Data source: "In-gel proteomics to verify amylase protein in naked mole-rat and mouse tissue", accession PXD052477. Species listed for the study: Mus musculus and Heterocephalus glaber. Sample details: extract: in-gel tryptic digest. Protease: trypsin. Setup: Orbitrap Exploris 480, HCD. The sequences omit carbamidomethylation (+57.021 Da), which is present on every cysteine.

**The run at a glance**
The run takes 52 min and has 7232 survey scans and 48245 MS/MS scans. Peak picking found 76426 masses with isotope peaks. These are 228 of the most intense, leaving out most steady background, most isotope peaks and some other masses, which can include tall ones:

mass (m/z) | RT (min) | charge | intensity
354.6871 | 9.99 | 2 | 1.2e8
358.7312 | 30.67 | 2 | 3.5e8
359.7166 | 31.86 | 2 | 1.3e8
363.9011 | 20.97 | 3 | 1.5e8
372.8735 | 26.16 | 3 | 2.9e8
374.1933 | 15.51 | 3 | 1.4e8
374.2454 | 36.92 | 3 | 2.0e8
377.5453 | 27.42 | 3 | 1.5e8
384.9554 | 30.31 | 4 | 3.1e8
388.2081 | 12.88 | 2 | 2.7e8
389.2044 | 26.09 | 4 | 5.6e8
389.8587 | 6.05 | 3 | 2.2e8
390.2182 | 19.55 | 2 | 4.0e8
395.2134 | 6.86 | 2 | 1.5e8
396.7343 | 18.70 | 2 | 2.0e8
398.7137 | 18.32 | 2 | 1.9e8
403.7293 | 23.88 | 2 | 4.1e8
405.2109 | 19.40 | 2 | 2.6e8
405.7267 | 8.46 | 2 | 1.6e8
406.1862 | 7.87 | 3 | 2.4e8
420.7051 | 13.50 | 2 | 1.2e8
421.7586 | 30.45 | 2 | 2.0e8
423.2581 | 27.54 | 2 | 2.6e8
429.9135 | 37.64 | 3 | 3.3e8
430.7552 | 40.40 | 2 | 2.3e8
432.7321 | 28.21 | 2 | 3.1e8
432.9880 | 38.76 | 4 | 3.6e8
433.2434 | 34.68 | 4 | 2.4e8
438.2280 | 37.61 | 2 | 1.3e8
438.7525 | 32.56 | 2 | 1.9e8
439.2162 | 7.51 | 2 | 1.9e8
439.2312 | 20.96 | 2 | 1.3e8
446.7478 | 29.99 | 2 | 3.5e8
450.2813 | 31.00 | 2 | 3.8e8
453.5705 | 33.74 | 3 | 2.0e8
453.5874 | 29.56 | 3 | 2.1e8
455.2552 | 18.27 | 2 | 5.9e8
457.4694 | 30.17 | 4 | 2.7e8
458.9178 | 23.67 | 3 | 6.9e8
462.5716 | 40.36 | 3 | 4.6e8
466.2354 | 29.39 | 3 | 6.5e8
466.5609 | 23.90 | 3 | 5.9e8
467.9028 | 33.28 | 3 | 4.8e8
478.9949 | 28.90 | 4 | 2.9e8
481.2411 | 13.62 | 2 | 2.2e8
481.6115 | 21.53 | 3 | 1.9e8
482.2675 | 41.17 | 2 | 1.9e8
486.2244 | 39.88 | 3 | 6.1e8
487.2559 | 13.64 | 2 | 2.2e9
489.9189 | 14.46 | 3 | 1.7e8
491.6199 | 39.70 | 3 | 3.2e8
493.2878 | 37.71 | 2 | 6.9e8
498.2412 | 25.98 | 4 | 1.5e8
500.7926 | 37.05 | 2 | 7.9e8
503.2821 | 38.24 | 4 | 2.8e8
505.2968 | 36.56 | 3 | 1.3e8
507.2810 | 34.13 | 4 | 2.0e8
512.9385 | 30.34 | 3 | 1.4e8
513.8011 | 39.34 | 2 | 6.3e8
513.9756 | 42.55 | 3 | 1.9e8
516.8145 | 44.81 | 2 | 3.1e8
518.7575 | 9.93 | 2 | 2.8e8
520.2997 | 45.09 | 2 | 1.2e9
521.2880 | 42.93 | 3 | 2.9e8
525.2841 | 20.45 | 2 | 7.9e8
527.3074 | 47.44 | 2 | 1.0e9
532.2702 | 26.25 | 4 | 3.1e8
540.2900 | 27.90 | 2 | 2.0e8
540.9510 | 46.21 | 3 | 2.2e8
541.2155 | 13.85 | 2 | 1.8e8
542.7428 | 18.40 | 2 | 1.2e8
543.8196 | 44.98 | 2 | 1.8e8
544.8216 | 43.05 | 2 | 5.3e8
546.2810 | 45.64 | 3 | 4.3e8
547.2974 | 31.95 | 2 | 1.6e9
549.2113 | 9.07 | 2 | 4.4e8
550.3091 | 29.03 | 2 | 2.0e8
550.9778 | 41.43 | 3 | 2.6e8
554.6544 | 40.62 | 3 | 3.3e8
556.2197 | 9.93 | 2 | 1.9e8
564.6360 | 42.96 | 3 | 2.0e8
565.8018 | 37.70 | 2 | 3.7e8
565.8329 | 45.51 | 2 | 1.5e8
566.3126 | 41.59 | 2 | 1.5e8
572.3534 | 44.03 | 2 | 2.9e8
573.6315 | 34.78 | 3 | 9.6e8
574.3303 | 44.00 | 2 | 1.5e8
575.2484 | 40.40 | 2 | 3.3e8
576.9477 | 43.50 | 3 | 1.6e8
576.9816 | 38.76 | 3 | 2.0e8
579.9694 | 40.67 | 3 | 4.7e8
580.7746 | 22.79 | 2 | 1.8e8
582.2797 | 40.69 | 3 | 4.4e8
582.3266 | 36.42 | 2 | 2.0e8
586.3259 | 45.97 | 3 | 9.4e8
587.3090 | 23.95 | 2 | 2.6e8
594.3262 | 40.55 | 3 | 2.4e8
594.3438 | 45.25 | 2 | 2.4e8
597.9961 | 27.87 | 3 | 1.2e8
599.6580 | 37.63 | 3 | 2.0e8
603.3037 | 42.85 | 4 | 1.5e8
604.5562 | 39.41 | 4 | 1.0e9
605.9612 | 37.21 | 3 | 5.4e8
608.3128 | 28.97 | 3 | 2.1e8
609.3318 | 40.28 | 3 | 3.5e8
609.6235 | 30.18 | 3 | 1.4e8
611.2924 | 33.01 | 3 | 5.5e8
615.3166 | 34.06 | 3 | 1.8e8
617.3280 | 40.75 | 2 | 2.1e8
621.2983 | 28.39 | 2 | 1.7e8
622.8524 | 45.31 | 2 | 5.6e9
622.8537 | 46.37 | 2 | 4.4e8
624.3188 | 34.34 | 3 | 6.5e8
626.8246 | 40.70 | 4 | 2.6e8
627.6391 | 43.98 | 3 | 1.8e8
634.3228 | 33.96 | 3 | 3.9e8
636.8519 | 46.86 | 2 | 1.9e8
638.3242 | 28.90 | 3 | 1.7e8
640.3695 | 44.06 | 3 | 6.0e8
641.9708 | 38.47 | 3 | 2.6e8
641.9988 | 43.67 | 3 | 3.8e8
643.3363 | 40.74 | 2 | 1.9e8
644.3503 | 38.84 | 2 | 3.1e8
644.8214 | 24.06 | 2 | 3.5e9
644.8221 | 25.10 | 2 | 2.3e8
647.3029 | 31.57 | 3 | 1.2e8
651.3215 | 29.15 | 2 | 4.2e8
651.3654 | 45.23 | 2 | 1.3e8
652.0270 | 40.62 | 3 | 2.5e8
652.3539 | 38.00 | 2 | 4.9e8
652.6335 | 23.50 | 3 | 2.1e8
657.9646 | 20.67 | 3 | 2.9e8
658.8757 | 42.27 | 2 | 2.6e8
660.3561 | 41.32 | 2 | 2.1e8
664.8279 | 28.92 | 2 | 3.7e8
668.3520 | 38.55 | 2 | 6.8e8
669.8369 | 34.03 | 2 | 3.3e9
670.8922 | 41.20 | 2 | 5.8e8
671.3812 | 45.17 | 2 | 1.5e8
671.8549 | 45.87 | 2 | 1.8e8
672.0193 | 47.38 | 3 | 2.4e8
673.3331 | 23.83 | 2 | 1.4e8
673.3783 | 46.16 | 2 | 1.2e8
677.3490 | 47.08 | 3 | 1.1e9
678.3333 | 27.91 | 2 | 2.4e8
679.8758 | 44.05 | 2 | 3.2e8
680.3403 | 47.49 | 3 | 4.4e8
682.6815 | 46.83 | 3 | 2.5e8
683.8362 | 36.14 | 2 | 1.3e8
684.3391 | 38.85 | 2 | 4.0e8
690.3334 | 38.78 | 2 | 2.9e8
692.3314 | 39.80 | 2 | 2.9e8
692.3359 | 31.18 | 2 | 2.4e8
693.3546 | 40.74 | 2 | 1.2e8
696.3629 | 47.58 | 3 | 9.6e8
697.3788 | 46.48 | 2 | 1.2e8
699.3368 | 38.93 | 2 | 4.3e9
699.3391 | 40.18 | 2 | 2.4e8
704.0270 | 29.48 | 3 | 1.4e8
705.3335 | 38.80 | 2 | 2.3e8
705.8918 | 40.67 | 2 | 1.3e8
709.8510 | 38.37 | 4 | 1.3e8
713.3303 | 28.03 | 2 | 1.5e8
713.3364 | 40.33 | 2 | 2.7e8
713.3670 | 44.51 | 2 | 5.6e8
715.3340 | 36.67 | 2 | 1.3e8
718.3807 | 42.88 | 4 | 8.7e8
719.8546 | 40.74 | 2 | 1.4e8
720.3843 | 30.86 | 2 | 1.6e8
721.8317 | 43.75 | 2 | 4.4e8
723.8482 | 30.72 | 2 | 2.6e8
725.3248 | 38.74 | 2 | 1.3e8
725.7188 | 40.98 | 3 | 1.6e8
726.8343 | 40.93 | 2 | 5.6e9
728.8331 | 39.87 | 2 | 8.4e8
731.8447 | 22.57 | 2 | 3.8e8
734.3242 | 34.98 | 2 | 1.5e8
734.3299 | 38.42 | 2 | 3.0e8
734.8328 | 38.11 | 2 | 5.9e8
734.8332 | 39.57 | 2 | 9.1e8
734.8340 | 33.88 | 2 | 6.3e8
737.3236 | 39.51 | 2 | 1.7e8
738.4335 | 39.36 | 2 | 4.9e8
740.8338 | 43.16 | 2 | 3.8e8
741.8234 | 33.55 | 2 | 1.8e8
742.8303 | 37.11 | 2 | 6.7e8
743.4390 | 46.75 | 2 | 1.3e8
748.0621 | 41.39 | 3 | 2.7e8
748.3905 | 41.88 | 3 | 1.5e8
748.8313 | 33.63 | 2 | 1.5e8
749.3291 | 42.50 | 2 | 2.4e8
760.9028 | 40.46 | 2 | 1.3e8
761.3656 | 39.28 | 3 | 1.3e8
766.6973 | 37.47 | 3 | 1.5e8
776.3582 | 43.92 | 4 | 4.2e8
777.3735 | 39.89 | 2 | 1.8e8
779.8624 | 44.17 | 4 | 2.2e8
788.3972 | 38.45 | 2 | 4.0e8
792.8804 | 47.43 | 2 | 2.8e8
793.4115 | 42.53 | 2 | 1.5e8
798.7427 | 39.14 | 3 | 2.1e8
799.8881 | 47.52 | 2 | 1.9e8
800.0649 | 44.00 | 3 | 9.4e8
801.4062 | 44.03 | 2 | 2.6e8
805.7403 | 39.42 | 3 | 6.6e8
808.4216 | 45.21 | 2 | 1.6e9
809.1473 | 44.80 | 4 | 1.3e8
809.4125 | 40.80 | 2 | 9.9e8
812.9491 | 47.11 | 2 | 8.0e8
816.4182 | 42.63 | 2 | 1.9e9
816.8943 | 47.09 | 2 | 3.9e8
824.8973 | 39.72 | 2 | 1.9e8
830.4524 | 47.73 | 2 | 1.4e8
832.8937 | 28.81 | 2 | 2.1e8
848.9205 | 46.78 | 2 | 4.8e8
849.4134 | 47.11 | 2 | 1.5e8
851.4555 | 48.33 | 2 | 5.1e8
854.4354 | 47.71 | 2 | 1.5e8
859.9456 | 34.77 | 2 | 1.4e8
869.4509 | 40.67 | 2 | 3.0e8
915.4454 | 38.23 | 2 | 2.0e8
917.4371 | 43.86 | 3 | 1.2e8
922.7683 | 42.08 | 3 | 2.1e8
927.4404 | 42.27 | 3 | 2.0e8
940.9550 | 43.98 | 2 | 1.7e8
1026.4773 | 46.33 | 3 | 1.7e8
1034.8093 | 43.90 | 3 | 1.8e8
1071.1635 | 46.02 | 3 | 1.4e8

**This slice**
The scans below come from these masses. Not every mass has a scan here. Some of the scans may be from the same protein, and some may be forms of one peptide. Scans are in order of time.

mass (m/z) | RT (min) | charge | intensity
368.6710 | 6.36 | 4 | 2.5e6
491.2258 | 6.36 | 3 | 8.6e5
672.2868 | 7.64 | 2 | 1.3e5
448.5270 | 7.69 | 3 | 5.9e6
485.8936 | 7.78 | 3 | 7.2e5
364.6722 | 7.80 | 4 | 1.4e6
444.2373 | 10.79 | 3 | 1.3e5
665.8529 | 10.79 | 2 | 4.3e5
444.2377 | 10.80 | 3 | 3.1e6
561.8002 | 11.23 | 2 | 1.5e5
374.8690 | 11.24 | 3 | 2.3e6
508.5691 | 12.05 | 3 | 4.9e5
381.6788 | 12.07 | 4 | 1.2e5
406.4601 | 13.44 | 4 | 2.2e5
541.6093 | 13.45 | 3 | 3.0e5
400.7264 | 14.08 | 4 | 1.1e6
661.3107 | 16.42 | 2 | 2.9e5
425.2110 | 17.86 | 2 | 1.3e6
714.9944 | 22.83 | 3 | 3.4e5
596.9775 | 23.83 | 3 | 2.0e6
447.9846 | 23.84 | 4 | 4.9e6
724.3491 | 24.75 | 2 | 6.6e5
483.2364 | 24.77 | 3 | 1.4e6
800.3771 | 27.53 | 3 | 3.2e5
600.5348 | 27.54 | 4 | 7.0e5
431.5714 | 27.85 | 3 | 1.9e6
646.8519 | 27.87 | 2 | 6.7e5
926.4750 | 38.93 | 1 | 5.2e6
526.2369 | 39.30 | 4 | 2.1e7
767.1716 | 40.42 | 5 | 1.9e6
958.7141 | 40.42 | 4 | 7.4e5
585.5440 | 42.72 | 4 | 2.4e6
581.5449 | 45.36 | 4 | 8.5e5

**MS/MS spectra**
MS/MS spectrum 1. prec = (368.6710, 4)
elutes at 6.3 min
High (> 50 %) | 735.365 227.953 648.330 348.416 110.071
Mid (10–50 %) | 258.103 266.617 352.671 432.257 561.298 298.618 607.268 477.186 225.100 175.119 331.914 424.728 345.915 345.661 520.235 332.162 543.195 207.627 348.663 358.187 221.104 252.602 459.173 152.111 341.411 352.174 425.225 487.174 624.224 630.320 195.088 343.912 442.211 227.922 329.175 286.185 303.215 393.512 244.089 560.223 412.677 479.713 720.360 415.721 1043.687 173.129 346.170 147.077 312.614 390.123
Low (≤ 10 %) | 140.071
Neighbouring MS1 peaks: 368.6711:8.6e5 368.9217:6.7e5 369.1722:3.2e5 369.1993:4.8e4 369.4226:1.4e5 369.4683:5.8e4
Fragment ions: [(303.215, "y2 +RK"), (152.111, "y2 2+"), (432.257, "y3 +E"), (561.298, "y4 +E"), (648.330, "y5 +S"), (735.365, "y6 +S"), (424.728, "y7 2+ +L"), (329.175, "y8 3+ +H"), (358.187, "y9 3+ +S"), (442.211, "y11 3+ +HD"), (331.914, "y11 4+"), (244.089, "b4 2+"), (624.224, "b5 +H"), (312.614, "b5 2+"), (412.677, "b7 2+ +LS"), (286.185, "y2-NH3"), (207.627, "y3-H2O 2+"), (630.320, "y5-H2O"), (415.721, "y7-H2O 2+"), (221.104, "b2-CH4SO"), (560.223, "b5-CH4SO"), (352.671, "parent-CH4SO 4+"), (477.186, "internal-HDSH"), (110.071, "immonium H"), (332.162, "y11 4+ 13C")]
Top candidate: M(ox)HDSHLSSEERK [0.99]
Source protein: Amino acid transporter (SLC1A2, A0A0P6J675, Heterocephalus glaber)

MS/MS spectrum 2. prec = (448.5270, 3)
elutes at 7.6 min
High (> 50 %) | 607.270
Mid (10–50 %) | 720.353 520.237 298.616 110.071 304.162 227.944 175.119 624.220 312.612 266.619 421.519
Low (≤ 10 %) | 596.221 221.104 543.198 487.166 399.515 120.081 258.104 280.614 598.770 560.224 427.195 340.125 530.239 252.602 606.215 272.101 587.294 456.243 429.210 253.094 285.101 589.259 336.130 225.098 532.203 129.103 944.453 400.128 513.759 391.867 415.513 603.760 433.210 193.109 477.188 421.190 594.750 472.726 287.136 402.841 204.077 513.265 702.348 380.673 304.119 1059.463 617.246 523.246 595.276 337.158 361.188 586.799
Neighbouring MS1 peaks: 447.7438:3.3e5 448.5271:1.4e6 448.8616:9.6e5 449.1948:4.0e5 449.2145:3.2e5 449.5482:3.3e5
Relative to scan 1, the neutral mass is about 128.10 Da lighter. The peaks in common include scan 1's b5 and b5 2+. Moved by the same mass: that scan's y2 to 175.119 (y1 here), y3 to 304.162 (y2 here), y4 to 433.210 (y3 here), y5 to 520.237 (y4 here), y6 to 607.270 (y5 here).
Fragment ions: [(175.119, "y1 +R"), (304.162, "y2 +E"), (433.210, "y3 +E"), (520.237, "y4 +S"), (607.270, "y5 +S"), (720.353, "y6 +L"), (429.210, "y7 2+ +H"), (944.453, "y8 +S"), (472.726, "y8 2+"), (1059.463, "y9 +D"), (530.239, "y9 2+"), (598.770, "y10 2+ +H"), (399.515, "y10 3+"), (285.101, "b2 +M(ox)H"), (400.128, "b3 +D"), (487.166, "b4 +S"), (624.220, "b5 +H"), (312.612, "b5 2+"), (287.136, "y2-NH3"), (589.259, "y5-H2O"), (702.348, "y6-H2O"), (221.104, "b2-CH4SO"), (336.130, "b3-CH4SO"), (560.224, "b5-CH4SO"), (606.215, "b5-H2O"), (427.195, "parent-CH4SO 3+"), (225.098, "internal-SH"), (253.094, "internal-HD"), (340.125, "internal-HDS"), (477.188, "internal-HDSH"), (110.071, "immonium H")]
Top candidate: M(ox)HDSHLSSEER [0.99]
Source protein: Amino acid transporter (SLC1A2, A0A0P6J675, Heterocephalus glaber)

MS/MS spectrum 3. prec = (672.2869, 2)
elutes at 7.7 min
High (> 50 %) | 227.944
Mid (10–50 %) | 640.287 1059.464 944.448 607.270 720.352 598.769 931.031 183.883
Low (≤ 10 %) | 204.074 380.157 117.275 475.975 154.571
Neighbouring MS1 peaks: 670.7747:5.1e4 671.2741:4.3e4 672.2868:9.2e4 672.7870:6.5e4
The same neutral mass as scan 2, at another charge and at about the same time. The peaks in common include scan 2's y5, y6, y8, y9 and y10 2+.
Fragment ions: [(607.270, "y5"), (720.352, "y6 +L"), (944.448, "y8 +SH"), (1059.464, "y9 +D"), (598.769, "y10 2+ +H"), (640.287, "parent-CH4SO 2+")]
Top candidate: M(ox)HDSHLSSEER [0.99]
Source protein: Amino acid transporter (SLC1A2, A0A0P6J675, Heterocephalus glaber)

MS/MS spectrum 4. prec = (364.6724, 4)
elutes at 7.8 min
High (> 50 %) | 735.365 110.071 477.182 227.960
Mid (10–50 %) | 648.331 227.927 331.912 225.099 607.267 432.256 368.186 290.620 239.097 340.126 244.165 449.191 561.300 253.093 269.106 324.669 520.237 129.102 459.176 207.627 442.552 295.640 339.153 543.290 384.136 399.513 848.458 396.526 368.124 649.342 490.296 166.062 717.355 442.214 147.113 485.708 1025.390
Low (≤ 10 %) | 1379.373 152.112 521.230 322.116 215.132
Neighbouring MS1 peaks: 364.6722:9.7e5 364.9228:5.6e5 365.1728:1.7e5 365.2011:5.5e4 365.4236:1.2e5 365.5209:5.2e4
Compared with scan 1, this peptide measures about 15.99 Da lighter. The peaks in common include scan 1's y2 2+, y3, y4, y5, y6, y11 3+ and y11 4+.
Fragment ions: [(147.113, "y1 +K"), (152.112, "y2 2+ +R"), (432.256, "y3 +E"), (561.300, "y4 +E"), (648.331, "y5 +S"), (324.669, "y5 2+"), (735.365, "y6 +S"), (368.186, "y6 2+"), (848.458, "y7 +L"), (396.526, "y10 3+ +DSH"), (442.214, "y11 3+ +H"), (331.912, "y11 4+"), (269.106, "b2 +MH"), (384.136, "b3 +D"), (129.102, "y1-H2O"), (207.627, "y3-H2O 2+"), (543.290, "y4-H2O"), (717.355, "y6-H2O"), (225.099, "internal-SH"), (253.093, "internal-HD"), (322.116, "internal-HDS-H2O"), (340.126, "internal-HDS"), (477.182, "internal-HDSH"), (110.071, "immonium H"), (442.552, "y11 3+ 13C")]
Top candidate: MHDSHLSSEERK [0.99]
Source protein: Amino acid transporter (SLC1A2, A0A0P6J675, Heterocephalus glaber)

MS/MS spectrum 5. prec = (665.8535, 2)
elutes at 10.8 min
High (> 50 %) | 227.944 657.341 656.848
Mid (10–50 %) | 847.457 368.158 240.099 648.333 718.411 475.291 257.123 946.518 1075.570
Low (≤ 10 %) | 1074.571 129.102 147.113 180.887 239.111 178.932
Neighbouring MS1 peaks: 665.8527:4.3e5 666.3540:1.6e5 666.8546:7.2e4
Fragment ions: [(147.113, "y1 +K"), (475.291, "y4 +SQI"), (718.411, "y6 +KD"), (847.457, "y7 +E"), (946.518, "y8 +V"), (1074.571, "y9 +Q"), (257.123, "b2 +QQ"), (129.102, "y1-H2O"), (239.111, "b2-H2O"), (240.099, "b2-NH3"), (368.158, "b3-NH3"), (656.848, "parent-H2O 2+"), (657.341, "parent-NH3 2+"), (1075.570, "y9 13C")]
Top candidate: QQQVEKDSQIK [0.99]
Source protein: Ras/Rap GTPase-activating protein SynGAP (Syngap1, F6SEU4, Mus musculus)

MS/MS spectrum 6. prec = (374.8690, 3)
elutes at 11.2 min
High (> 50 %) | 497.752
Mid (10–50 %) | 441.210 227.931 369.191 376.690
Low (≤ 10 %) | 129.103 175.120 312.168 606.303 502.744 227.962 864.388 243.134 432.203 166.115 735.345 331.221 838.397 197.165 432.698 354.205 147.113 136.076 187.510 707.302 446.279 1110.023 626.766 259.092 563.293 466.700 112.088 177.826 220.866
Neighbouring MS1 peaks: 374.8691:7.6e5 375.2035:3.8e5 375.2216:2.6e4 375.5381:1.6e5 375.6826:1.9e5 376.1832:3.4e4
Fragment ions: [(175.120, "y1 +R"), (331.221, "y2 +R"), (166.115, "y2 2+"), (312.168, "y4 2+ +YE"), (376.690, "y5 2+ +E"), (441.210, "y6 2+ +E"), (497.752, "y7 2+ +L"), (606.303, "y4-NH3"), (735.345, "y5-NH3"), (864.388, "y6-NH3"), (432.203, "y6-H2O 2+"), (432.698, "y6-NH3 2+"), (354.205, "b3-NH3"), (369.191, "parent-NH3 3+"), (243.134, "internal-LE"), (259.092, "internal-EE"), (112.088, "immonium R-NH3"), (136.076, "immonium Y")]
Top candidate: KLEEYERR [0.99]
Source protein: Ras/Rap GTPase-activating protein SynGAP (Syngap1, F6SEU4, Mus musculus)

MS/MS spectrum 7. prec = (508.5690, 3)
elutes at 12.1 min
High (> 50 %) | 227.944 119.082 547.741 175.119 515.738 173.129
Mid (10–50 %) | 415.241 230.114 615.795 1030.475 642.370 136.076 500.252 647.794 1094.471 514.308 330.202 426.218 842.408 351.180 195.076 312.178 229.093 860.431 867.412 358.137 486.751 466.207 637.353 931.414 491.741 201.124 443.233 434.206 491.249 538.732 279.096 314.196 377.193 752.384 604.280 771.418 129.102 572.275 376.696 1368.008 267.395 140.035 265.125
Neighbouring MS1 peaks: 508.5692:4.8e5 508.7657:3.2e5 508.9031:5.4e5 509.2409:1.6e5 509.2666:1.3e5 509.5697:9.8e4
Fragment ions: [(175.119, "y1 +R"), (312.178, "y2 +H"), (426.218, "y3 +N"), (351.180, "y5 2+ +M(ox)K"), (931.414, "y7 +DD"), (466.207, "y7 2+"), (1094.471, "y8 +Y"), (547.741, "y8 2+"), (604.280, "y9 2+ +I"), (647.794, "y10 2+ +S"), (230.114, "b2 +TQ"), (637.353, "y5-CH4SO"), (752.384, "y6-CH4SO"), (867.412, "y7-CH4SO"), (434.206, "y7-CH4SO 2+"), (1030.475, "y8-CH4SO"), (515.738, "y8-CH4SO 2+"), (538.732, "y8-H2O 2+"), (615.795, "y10-CH4SO 2+"), (136.076, "immonium Y")]
Top candidate: TQSIYDDM(ox)KNHR [0.99]
Source protein: Amino acid transporter (SLC1A2, A0A0P6J675, Heterocephalus glaber)

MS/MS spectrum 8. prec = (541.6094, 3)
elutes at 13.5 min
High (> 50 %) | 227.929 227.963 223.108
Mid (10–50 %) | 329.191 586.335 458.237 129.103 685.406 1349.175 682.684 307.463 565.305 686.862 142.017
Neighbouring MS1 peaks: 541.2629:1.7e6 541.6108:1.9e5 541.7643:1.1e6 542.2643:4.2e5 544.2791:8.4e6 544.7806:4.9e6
Fragment ions: [(329.191, "y3 +PGR"), (458.237, "y4 +E"), (586.335, "y5 +K"), (685.406, "y6 +V"), (565.305, "y10 2+"), (686.862, "y12 2+ +DK"), (223.108, "a2")]
Top candidate: SYDKTTQNVKEPGR [0.90]
Source protein: Regulator of G-protein signaling 7 (Rgs7, O54829, Mus musculus)

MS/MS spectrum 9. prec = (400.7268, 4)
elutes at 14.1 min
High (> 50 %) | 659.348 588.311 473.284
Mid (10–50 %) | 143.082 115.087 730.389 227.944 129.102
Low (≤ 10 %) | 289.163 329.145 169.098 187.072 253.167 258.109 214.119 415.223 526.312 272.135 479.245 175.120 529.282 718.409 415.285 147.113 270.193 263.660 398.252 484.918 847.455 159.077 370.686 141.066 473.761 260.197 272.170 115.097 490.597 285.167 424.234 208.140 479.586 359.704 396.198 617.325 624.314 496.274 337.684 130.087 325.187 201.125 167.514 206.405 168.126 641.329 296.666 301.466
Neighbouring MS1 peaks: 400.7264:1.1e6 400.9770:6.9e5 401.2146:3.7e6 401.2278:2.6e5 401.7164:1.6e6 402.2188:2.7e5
Against scan 5, the neutral mass is about 269.19 Da heavier. Recurring here: scan 5's y1, y6 and y7. Shifted by that mass: that scan's b2 to 526.312 (b4 here).
Fragment ions: [(147.113, "y1 +K"), (260.197, "y2 +I"), (718.409, "y6"), (359.704, "y6 2+"), (847.455, "y7 +E"), (424.234, "y7 2+"), (473.761, "y8 2+ +V"), (496.274, "y12 3+"), (270.193, "b2 +LR"), (398.252, "b3 +Q"), (526.312, "b4 +Q"), (263.660, "b4 2+"), (129.102, "y1-H2O"), (130.087, "y1-NH3"), (415.223, "y7-H2O 2+"), (529.282, "y9-NH3 2+"), (253.167, "b2-NH3")]
Top candidate: LRQQQVEKDSQIK [0.90]
Source protein: Ras/Rap GTPase-activating protein SynGAP (Syngap1, F6SEU4, Mus musculus)
Likely interfering peptide: AAADALNR (2+), giving b2 143.082, y1 175.120, b3 214.119, y2 289.163, b4 329.145, y4 473.284, y5 588.311, y6 659.348, y7 730.389

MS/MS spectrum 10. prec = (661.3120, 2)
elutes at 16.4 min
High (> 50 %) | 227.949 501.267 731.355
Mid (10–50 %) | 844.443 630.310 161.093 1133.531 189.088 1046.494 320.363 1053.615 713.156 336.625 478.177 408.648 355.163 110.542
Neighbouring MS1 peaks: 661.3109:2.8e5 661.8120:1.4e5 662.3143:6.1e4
Fragment ions: [(501.267, "y4"), (630.310, "y5 +E"), (731.355, "y6 +T"), (844.443, "y7 +I"), (1046.494, "y9 +SD"), (1133.531, "y10 +S"), (189.088, "b2 +TS"), (478.177, "b5 +SSD"), (161.093, "a2"), (355.163, "internal-PEQ")]
Top candidate: TSSSDITEPEQK [0.99]
Source protein: Ras/Rap GTPase-activating protein SynGAP (Syngap1, F6SEU4, Mus musculus)

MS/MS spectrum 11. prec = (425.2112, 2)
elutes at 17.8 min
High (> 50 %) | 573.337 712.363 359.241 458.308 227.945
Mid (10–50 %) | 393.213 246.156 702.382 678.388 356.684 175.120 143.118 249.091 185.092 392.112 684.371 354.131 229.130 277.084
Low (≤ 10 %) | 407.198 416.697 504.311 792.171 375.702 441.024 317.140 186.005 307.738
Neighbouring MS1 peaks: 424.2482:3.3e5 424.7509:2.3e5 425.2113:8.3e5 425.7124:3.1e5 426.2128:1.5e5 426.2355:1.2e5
Fragment ions: [(175.120, "y1 +R"), (246.156, "y2 +A"), (359.241, "y3 +I"), (458.308, "y4 +V"), (573.337, "y5 +D"), (702.382, "y6 +E"), (277.084, "b2 +M(ox)E"), (392.112, "b3 +D"), (229.130, "y2-NH3"), (684.371, "y6-H2O"), (249.091, "a2"), (393.213, "parent-CH4SO 2+"), (416.697, "parent-NH3 2+")]
Top candidate: M(ox)EDVIAR [0.99]
Source protein: Regulator of G-protein signaling 7 (Rgs7, O54829, Mus musculus)

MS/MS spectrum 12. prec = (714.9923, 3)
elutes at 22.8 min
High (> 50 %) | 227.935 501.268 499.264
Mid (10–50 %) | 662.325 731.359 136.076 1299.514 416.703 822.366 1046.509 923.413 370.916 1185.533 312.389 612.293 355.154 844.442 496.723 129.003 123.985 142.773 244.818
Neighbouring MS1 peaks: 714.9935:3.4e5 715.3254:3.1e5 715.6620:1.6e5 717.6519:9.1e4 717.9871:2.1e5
Relative to scan 10, the neutral mass is about 821.35 Da heavier. Recurring here: scan 10's y4, y6, y7 and y9. Shifted by that mass: that scan's b5 to 1299.514 (b12 here).
Fragment ions: [(501.268, "y4"), (731.359, "y6 +TE"), (844.442, "y7 +I"), (1046.509, "y9 +SD"), (499.264, "b5"), (662.325, "b6 +Y"), (822.366, "b7 +C"), (923.413, "b8 +T"), (1299.514, "b12"), (612.293, "y5-H2O"), (496.723, "b9-H2O 2+"), (136.076, "immonium Y")]
Top candidate: RSSPAYCTSSSDITEPEQK [0.90]
Source protein: Ras/Rap GTPase-activating protein SynGAP (Syngap1, F6SEU4, Mus musculus)

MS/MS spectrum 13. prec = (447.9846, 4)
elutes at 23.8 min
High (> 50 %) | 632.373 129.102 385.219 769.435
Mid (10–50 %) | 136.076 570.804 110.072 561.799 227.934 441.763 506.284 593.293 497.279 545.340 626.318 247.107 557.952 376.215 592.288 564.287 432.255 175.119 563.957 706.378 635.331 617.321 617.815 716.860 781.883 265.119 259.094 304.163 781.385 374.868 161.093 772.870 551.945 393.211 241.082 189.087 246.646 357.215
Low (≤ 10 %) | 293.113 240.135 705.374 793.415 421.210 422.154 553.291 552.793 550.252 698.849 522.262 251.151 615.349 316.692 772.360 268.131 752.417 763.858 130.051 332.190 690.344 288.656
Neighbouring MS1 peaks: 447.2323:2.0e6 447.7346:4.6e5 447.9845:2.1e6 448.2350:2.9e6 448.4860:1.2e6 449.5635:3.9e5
Fragment ions: [(175.119, "y1 +R"), (304.163, "y2 +E"), (432.255, "y3 +K"), (545.340, "y4 +L"), (632.373, "y5 +S"), (316.692, "y5 2+"), (769.435, "y6 +H"), (385.219, "y6 2+"), (441.763, "y7 2+ +I"), (506.284, "y8 2+ +E"), (570.804, "y9 2+ +E"), (635.331, "y10 2+ +E"), (716.860, "y11 2+ +Y"), (781.385, "y12 2+ +E"), (563.957, "y13 3+ +K"), (357.215, "b3 +VKE"), (615.349, "y5-NH3"), (752.417, "y6-NH3"), (376.215, "y6-H2O 2+"), (497.279, "y8-H2O 2+"), (561.799, "y9-H2O 2+"), (626.318, "y10-H2O 2+"), (772.360, "y12-H2O 2+"), (772.870, "y12-NH3 2+"), (241.082, "internal-EE-H2O"), (251.151, "internal-IH"), (259.094, "internal-EE"), (265.119, "internal-EY-CO"), (293.113, "internal-EY"), (421.210, "internal-KEY"), (422.154, "internal-EYE"), (550.252, "internal-KEYE"), (110.072, "immonium H"), (136.076, "immonium Y"), (564.287, "y13 3+ 13C"), (781.883, "y12 2+ 13C")]
Top candidate: VKEYEEEIHSLKER [0.99]
Source protein: Ras/Rap GTPase-activating protein SynGAP (Syngap1, F6SEU4, Mus musculus)

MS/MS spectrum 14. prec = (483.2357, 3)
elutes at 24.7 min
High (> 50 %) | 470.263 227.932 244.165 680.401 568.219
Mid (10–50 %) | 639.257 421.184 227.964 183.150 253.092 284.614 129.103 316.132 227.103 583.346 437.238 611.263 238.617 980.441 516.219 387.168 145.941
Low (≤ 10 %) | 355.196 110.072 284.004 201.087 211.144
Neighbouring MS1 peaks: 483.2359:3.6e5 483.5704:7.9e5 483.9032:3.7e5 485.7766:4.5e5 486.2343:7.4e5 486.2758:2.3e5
Fragment ions: [(244.165, "y2 +PK"), (470.263, "y4 +PE"), (583.346, "y5 +L"), (680.401, "y6 +P"), (253.092, "b2 +DH"), (421.184, "b4 +PA"), (568.219, "b5 +M(ox)"), (284.614, "b5 2+"), (639.257, "b6 +A"), (129.103, "y1-H2O"), (355.196, "y3-H2O"), (611.263, "a6"), (183.150, "internal-PL-CO"), (201.087, "internal-AE"), (211.144, "internal-PL"), (227.103, "internal-EP"), (316.132, "internal-PAM(ox)"), (387.168, "internal-PAM(ox)A"), (437.238, "internal-EPLP"), (110.072, "immonium H")]
Top candidate: DHPAM(ox)AEPLPEPK [0.99]
Source protein: Ras/Rap GTPase-activating protein SynGAP (Syngap1, F6SEU4, Mus musculus)

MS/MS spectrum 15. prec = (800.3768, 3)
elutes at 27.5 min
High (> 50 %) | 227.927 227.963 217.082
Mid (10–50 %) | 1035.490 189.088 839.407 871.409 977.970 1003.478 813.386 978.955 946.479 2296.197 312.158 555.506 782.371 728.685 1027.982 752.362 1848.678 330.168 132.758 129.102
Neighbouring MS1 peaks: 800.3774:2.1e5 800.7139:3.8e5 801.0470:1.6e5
Fragment ions: [(752.362, "y6"), (813.386, "y13 2+"), (977.970, "y16 2+ +TID"), (1035.490, "y17 2+ +D"), (217.082, "b2 +SE"), (330.168, "b3 +L"), (129.102, "y1-H2O"), (312.158, "b3-H2O"), (189.088, "a2")]
Top candidate: SELDTIDSQHRVHEDIEM(ox)TK [0.90]
Source protein: Amino acid transporter (SLC1A2, A0A0P6J675, Heterocephalus glaber)

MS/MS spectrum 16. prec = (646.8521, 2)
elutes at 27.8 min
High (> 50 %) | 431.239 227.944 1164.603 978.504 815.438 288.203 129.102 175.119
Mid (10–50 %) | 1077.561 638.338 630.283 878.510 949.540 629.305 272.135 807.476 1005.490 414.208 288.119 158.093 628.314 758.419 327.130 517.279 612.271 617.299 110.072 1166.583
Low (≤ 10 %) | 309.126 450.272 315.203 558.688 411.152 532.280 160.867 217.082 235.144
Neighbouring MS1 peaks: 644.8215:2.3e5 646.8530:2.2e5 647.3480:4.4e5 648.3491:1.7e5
Fragment ions: [(175.119, "y1 +R"), (288.203, "y2 +I"), (517.279, "y4 +ND"), (758.419, "y6 +LQ"), (815.438, "y7 +G"), (978.504, "y8 +Y"), (1077.561, "y9 +V"), (1164.603, "y10 +S"), (315.203, "b3 +KSV"), (1005.490, "b9"), (158.093, "y1-NH3"), (628.314, "y5-NH3"), (638.338, "parent-NH3 2+")]
Top candidate: KSVYGLQNDIR [0.99]
Source protein: Regulator of G-protein signaling 7 (Rgs7, O54829, Mus musculus)

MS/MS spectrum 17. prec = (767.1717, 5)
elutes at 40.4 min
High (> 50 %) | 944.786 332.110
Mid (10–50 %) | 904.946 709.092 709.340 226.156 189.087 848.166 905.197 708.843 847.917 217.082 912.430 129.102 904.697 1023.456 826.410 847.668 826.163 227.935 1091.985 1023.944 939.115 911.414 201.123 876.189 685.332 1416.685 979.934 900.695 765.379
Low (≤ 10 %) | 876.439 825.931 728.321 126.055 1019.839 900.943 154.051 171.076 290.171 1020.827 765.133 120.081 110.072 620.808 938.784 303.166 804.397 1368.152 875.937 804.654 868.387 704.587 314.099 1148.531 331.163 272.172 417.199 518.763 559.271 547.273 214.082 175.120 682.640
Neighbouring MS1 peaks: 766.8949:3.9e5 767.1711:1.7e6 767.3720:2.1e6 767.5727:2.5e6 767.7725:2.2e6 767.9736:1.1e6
Fragment ions: [(175.120, "y1 +R"), (290.171, "y4 2+ +FTR"), (518.763, "y9 2+"), (547.273, "y10 2+ +G"), (620.808, "y11 2+ +F"), (685.332, "y12 2+ +E"), (911.414, "y16 2+"), (979.934, "y17 2+ +H"), (1023.456, "y18 2+ +S"), (682.640, "y18 3+"), (1091.985, "y19 2+ +H"), (728.321, "y19 3+"), (1148.531, "y20 2+ +L"), (1368.152, "y25 2+"), (912.430, "y25 3+"), (1416.685, "y26 2+ +P"), (944.786, "y26 3+"), (1019.839, "y28 3+ +PK"), (217.082, "b2 +SE"), (332.110, "b3 +D"), (314.099, "b3-H2O"), (189.087, "a2"), (201.123, "internal-LS"), (226.156, "internal-PK"), (331.163, "internal-SSGV"), (110.072, "immonium H"), (120.081, "immonium F")]
Top candidate: SEDLSSGVPKPPAASILHSHSYSDEFGPSGTDFTRR [0.90]
Source protein: Ras/Rap GTPase-activating protein SynGAP (Syngap1, F6SEU4, Mus musculus)

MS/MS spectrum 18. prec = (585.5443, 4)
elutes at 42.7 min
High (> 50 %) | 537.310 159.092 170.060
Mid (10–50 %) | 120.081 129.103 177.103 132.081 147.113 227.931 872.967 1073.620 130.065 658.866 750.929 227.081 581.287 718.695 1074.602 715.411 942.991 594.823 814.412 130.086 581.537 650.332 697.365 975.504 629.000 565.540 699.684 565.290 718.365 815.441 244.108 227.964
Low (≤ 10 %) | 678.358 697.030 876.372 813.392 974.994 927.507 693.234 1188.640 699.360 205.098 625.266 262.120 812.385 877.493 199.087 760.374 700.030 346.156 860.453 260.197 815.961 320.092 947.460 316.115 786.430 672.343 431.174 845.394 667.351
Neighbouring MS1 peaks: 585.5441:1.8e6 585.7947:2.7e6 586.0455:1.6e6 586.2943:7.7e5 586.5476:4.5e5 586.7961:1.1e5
Fragment ions: [(147.113, "y1 +K"), (260.197, "y2 +L"), (877.493, "y7"), (1073.620, "y9 +PV"), (537.310, "y9 2+"), (1188.640, "y10 +D"), (594.823, "y10 2+"), (658.866, "y11 2+ +K"), (715.411, "y12 2+ +L"), (750.929, "y13 2+ +A"), (872.967, "y15 2+ +DE"), (974.994, "y17 2+ +GM(ox)"), (650.332, "y17 3+"), (699.360, "y18 3+ +F"), (718.365, "y19 3+ +G"), (244.108, "b2 +WG"), (129.103, "y1-H2O"), (130.086, "y1-NH3"), (942.991, "y17-CH4SO 2+"), (625.266, "b11-NH3 2+"), (581.287, "parent-NH3 4+"), (177.103, "internal-GF-CO"), (205.098, "internal-GF"), (262.120, "internal-GFG"), (316.115, "internal-DEA"), (320.092, "internal-GM(ox)D"), (667.351, "internal-PVGREQ"), (120.081, "immonium F"), (159.092, "immonium W"), (581.537, "parent-NH3 4+ 13C"), (718.695, "y19 3+ 13C"), (975.504, "y17 2+ 13C")]
Top candidate: WGFGM(ox)DEALKDPVGREQFLK [0.99]
Source protein: Regulator of G-protein signaling 7 (Rgs7, O54829, Mus musculus)

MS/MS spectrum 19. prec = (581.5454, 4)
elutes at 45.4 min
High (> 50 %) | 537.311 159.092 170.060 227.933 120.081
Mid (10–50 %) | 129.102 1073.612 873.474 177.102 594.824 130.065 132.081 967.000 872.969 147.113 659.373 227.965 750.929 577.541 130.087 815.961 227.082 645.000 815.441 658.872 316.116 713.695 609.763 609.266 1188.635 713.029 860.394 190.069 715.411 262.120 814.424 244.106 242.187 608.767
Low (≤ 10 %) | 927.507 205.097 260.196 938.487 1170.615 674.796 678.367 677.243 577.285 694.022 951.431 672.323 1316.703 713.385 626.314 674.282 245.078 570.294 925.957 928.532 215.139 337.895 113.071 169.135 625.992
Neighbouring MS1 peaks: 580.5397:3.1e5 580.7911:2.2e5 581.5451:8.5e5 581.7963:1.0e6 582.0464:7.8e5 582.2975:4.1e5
Relative to scan 18, this peptide measures about 16.00 Da lighter. The peaks in common include scan 18's y9, y9 2+, y10, y10 2+, y11 2+, y12 2+, y13 2+ and y15 2+. Shifted by that mass, divided by the ion's charge: that scan's y17 2+ to 967.000, y17 3+ to 645.000, y18 3+ to 694.022, y19 3+ to 713.029.
Fragment ions: [(147.113, "y1 +K"), (260.196, "y2 +L"), (1073.612, "y9"), (537.311, "y9 2+"), (1188.635, "y10 +D"), (594.824, "y10 2+"), (658.872, "y11 2+ +K"), (715.411, "y12 2+ +L"), (750.929, "y13 2+ +A"), (815.441, "y14 2+ +E"), (872.969, "y15 2+ +D"), (938.487, "y16 2+ +M"), (625.992, "y16 3+"), (967.000, "y17 2+ +G"), (645.000, "y17 3+"), (694.022, "y18 3+ +F"), (713.029, "y19 3+ +G"), (244.106, "b2 +WG"), (129.102, "y1-H2O"), (130.087, "y1-NH3"), (242.187, "y2-H2O"), (1170.615, "y10-H2O"), (577.285, "parent-NH3 4+"), (177.102, "internal-GF-CO"), (205.097, "internal-GF"), (245.078, "internal-DE"), (262.120, "internal-GFG"), (316.116, "internal-DEA"), (120.081, "immonium F"), (159.092, "immonium W"), (577.541, "parent-NH3 4+ 13C"), (659.373, "y11 2+ 13C"), (873.474, "y15 2+ 13C")]
Top candidate: WGFGMDEALKDPVGREQFLK [0.99]
Source protein: Regulator of G-protein signaling 7 (Rgs7, O54829, Mus musculus)

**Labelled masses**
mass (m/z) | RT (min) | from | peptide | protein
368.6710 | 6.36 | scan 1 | M(ox)HDSHLSSEERK | SLC1A2
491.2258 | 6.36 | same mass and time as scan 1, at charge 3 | M(ox)HDSHLSSEERK | SLC1A2
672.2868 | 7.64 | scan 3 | M(ox)HDSHLSSEER | SLC1A2
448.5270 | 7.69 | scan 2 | M(ox)HDSHLSSEER | SLC1A2
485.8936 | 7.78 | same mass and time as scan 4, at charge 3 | MHDSHLSSEERK | SLC1A2
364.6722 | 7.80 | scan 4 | MHDSHLSSEERK | SLC1A2
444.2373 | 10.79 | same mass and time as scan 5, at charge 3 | QQQVEKDSQIK | Syngap1
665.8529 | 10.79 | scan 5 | QQQVEKDSQIK | Syngap1
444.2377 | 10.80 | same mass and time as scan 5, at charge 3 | QQQVEKDSQIK | Syngap1
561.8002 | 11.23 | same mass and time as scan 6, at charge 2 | KLEEYERR | Syngap1
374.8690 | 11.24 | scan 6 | KLEEYERR | Syngap1
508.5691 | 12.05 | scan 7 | TQSIYDDM(ox)KNHR | SLC1A2
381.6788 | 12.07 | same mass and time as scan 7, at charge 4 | TQSIYDDM(ox)KNHR | SLC1A2
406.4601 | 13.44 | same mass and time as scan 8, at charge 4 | SYDKTTQNVKEPGR | Rgs7
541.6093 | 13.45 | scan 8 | SYDKTTQNVKEPGR | Rgs7
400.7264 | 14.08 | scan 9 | LRQQQVEKDSQIK | Syngap1
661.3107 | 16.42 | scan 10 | TSSSDITEPEQK | Syngap1
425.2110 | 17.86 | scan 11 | M(ox)EDVIAR | Rgs7
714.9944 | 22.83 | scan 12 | RSSPAYCTSSSDITEPEQK | Syngap1
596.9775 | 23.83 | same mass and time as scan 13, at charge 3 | VKEYEEEIHSLKER | Syngap1
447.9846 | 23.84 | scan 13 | VKEYEEEIHSLKER | Syngap1
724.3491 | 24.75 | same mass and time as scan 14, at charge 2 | DHPAM(ox)AEPLPEPK | Syngap1
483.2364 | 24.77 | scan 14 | DHPAM(ox)AEPLPEPK | Syngap1
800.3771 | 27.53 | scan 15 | SELDTIDSQHRVHEDIEM(ox)TK | SLC1A2
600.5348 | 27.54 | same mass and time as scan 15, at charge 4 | SELDTIDSQHRVHEDIEM(ox)TK | SLC1A2
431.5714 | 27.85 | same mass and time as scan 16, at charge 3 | KSVYGLQNDIR | Rgs7
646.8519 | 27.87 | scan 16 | KSVYGLQNDIR | Rgs7
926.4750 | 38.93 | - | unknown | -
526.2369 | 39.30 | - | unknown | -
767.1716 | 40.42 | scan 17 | SEDLSSGVPKPPAASILHSHSYSDEFGPSGTDFTRR | Syngap1
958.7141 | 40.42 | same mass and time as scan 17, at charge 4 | SEDLSSGVPKPPAASILHSHSYSDEFGPSGTDFTRR | Syngap1
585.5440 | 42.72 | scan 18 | WGFGM(ox)DEALKDPVGREQFLK | Rgs7
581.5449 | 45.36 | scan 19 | WGFGMDEALKDPVGREQFLK | Rgs7

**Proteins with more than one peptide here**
- Scans 1, 2, 3, 4, 7 and 15: 4 peptides of Amino acid transporter (SLC1A2, A0A0P6J675, Heterocephalus glaber). These scans cover residues 18-29 and 498-529 of its 573 residues.
- Scans 5, 6, 9, 10, 12, 13, 14 and 17: 8 peptides of Ras/Rap GTPase-activating protein SynGAP (Syngap1, F6SEU4, Mus musculus). These scans cover residues 815-833, 985-1020, 1192-1205, 1212-1219, 1245-1257 and 1273-1285 of its 1340 residues.
- Scans 8, 11, 16, 18 and 19: 4 peptides of Regulator of G-protein signaling 7 (Rgs7, O54829, Mus musculus). These scans cover residues 27-33, 228-238, 330-349 and 403-416 of its 469 residues.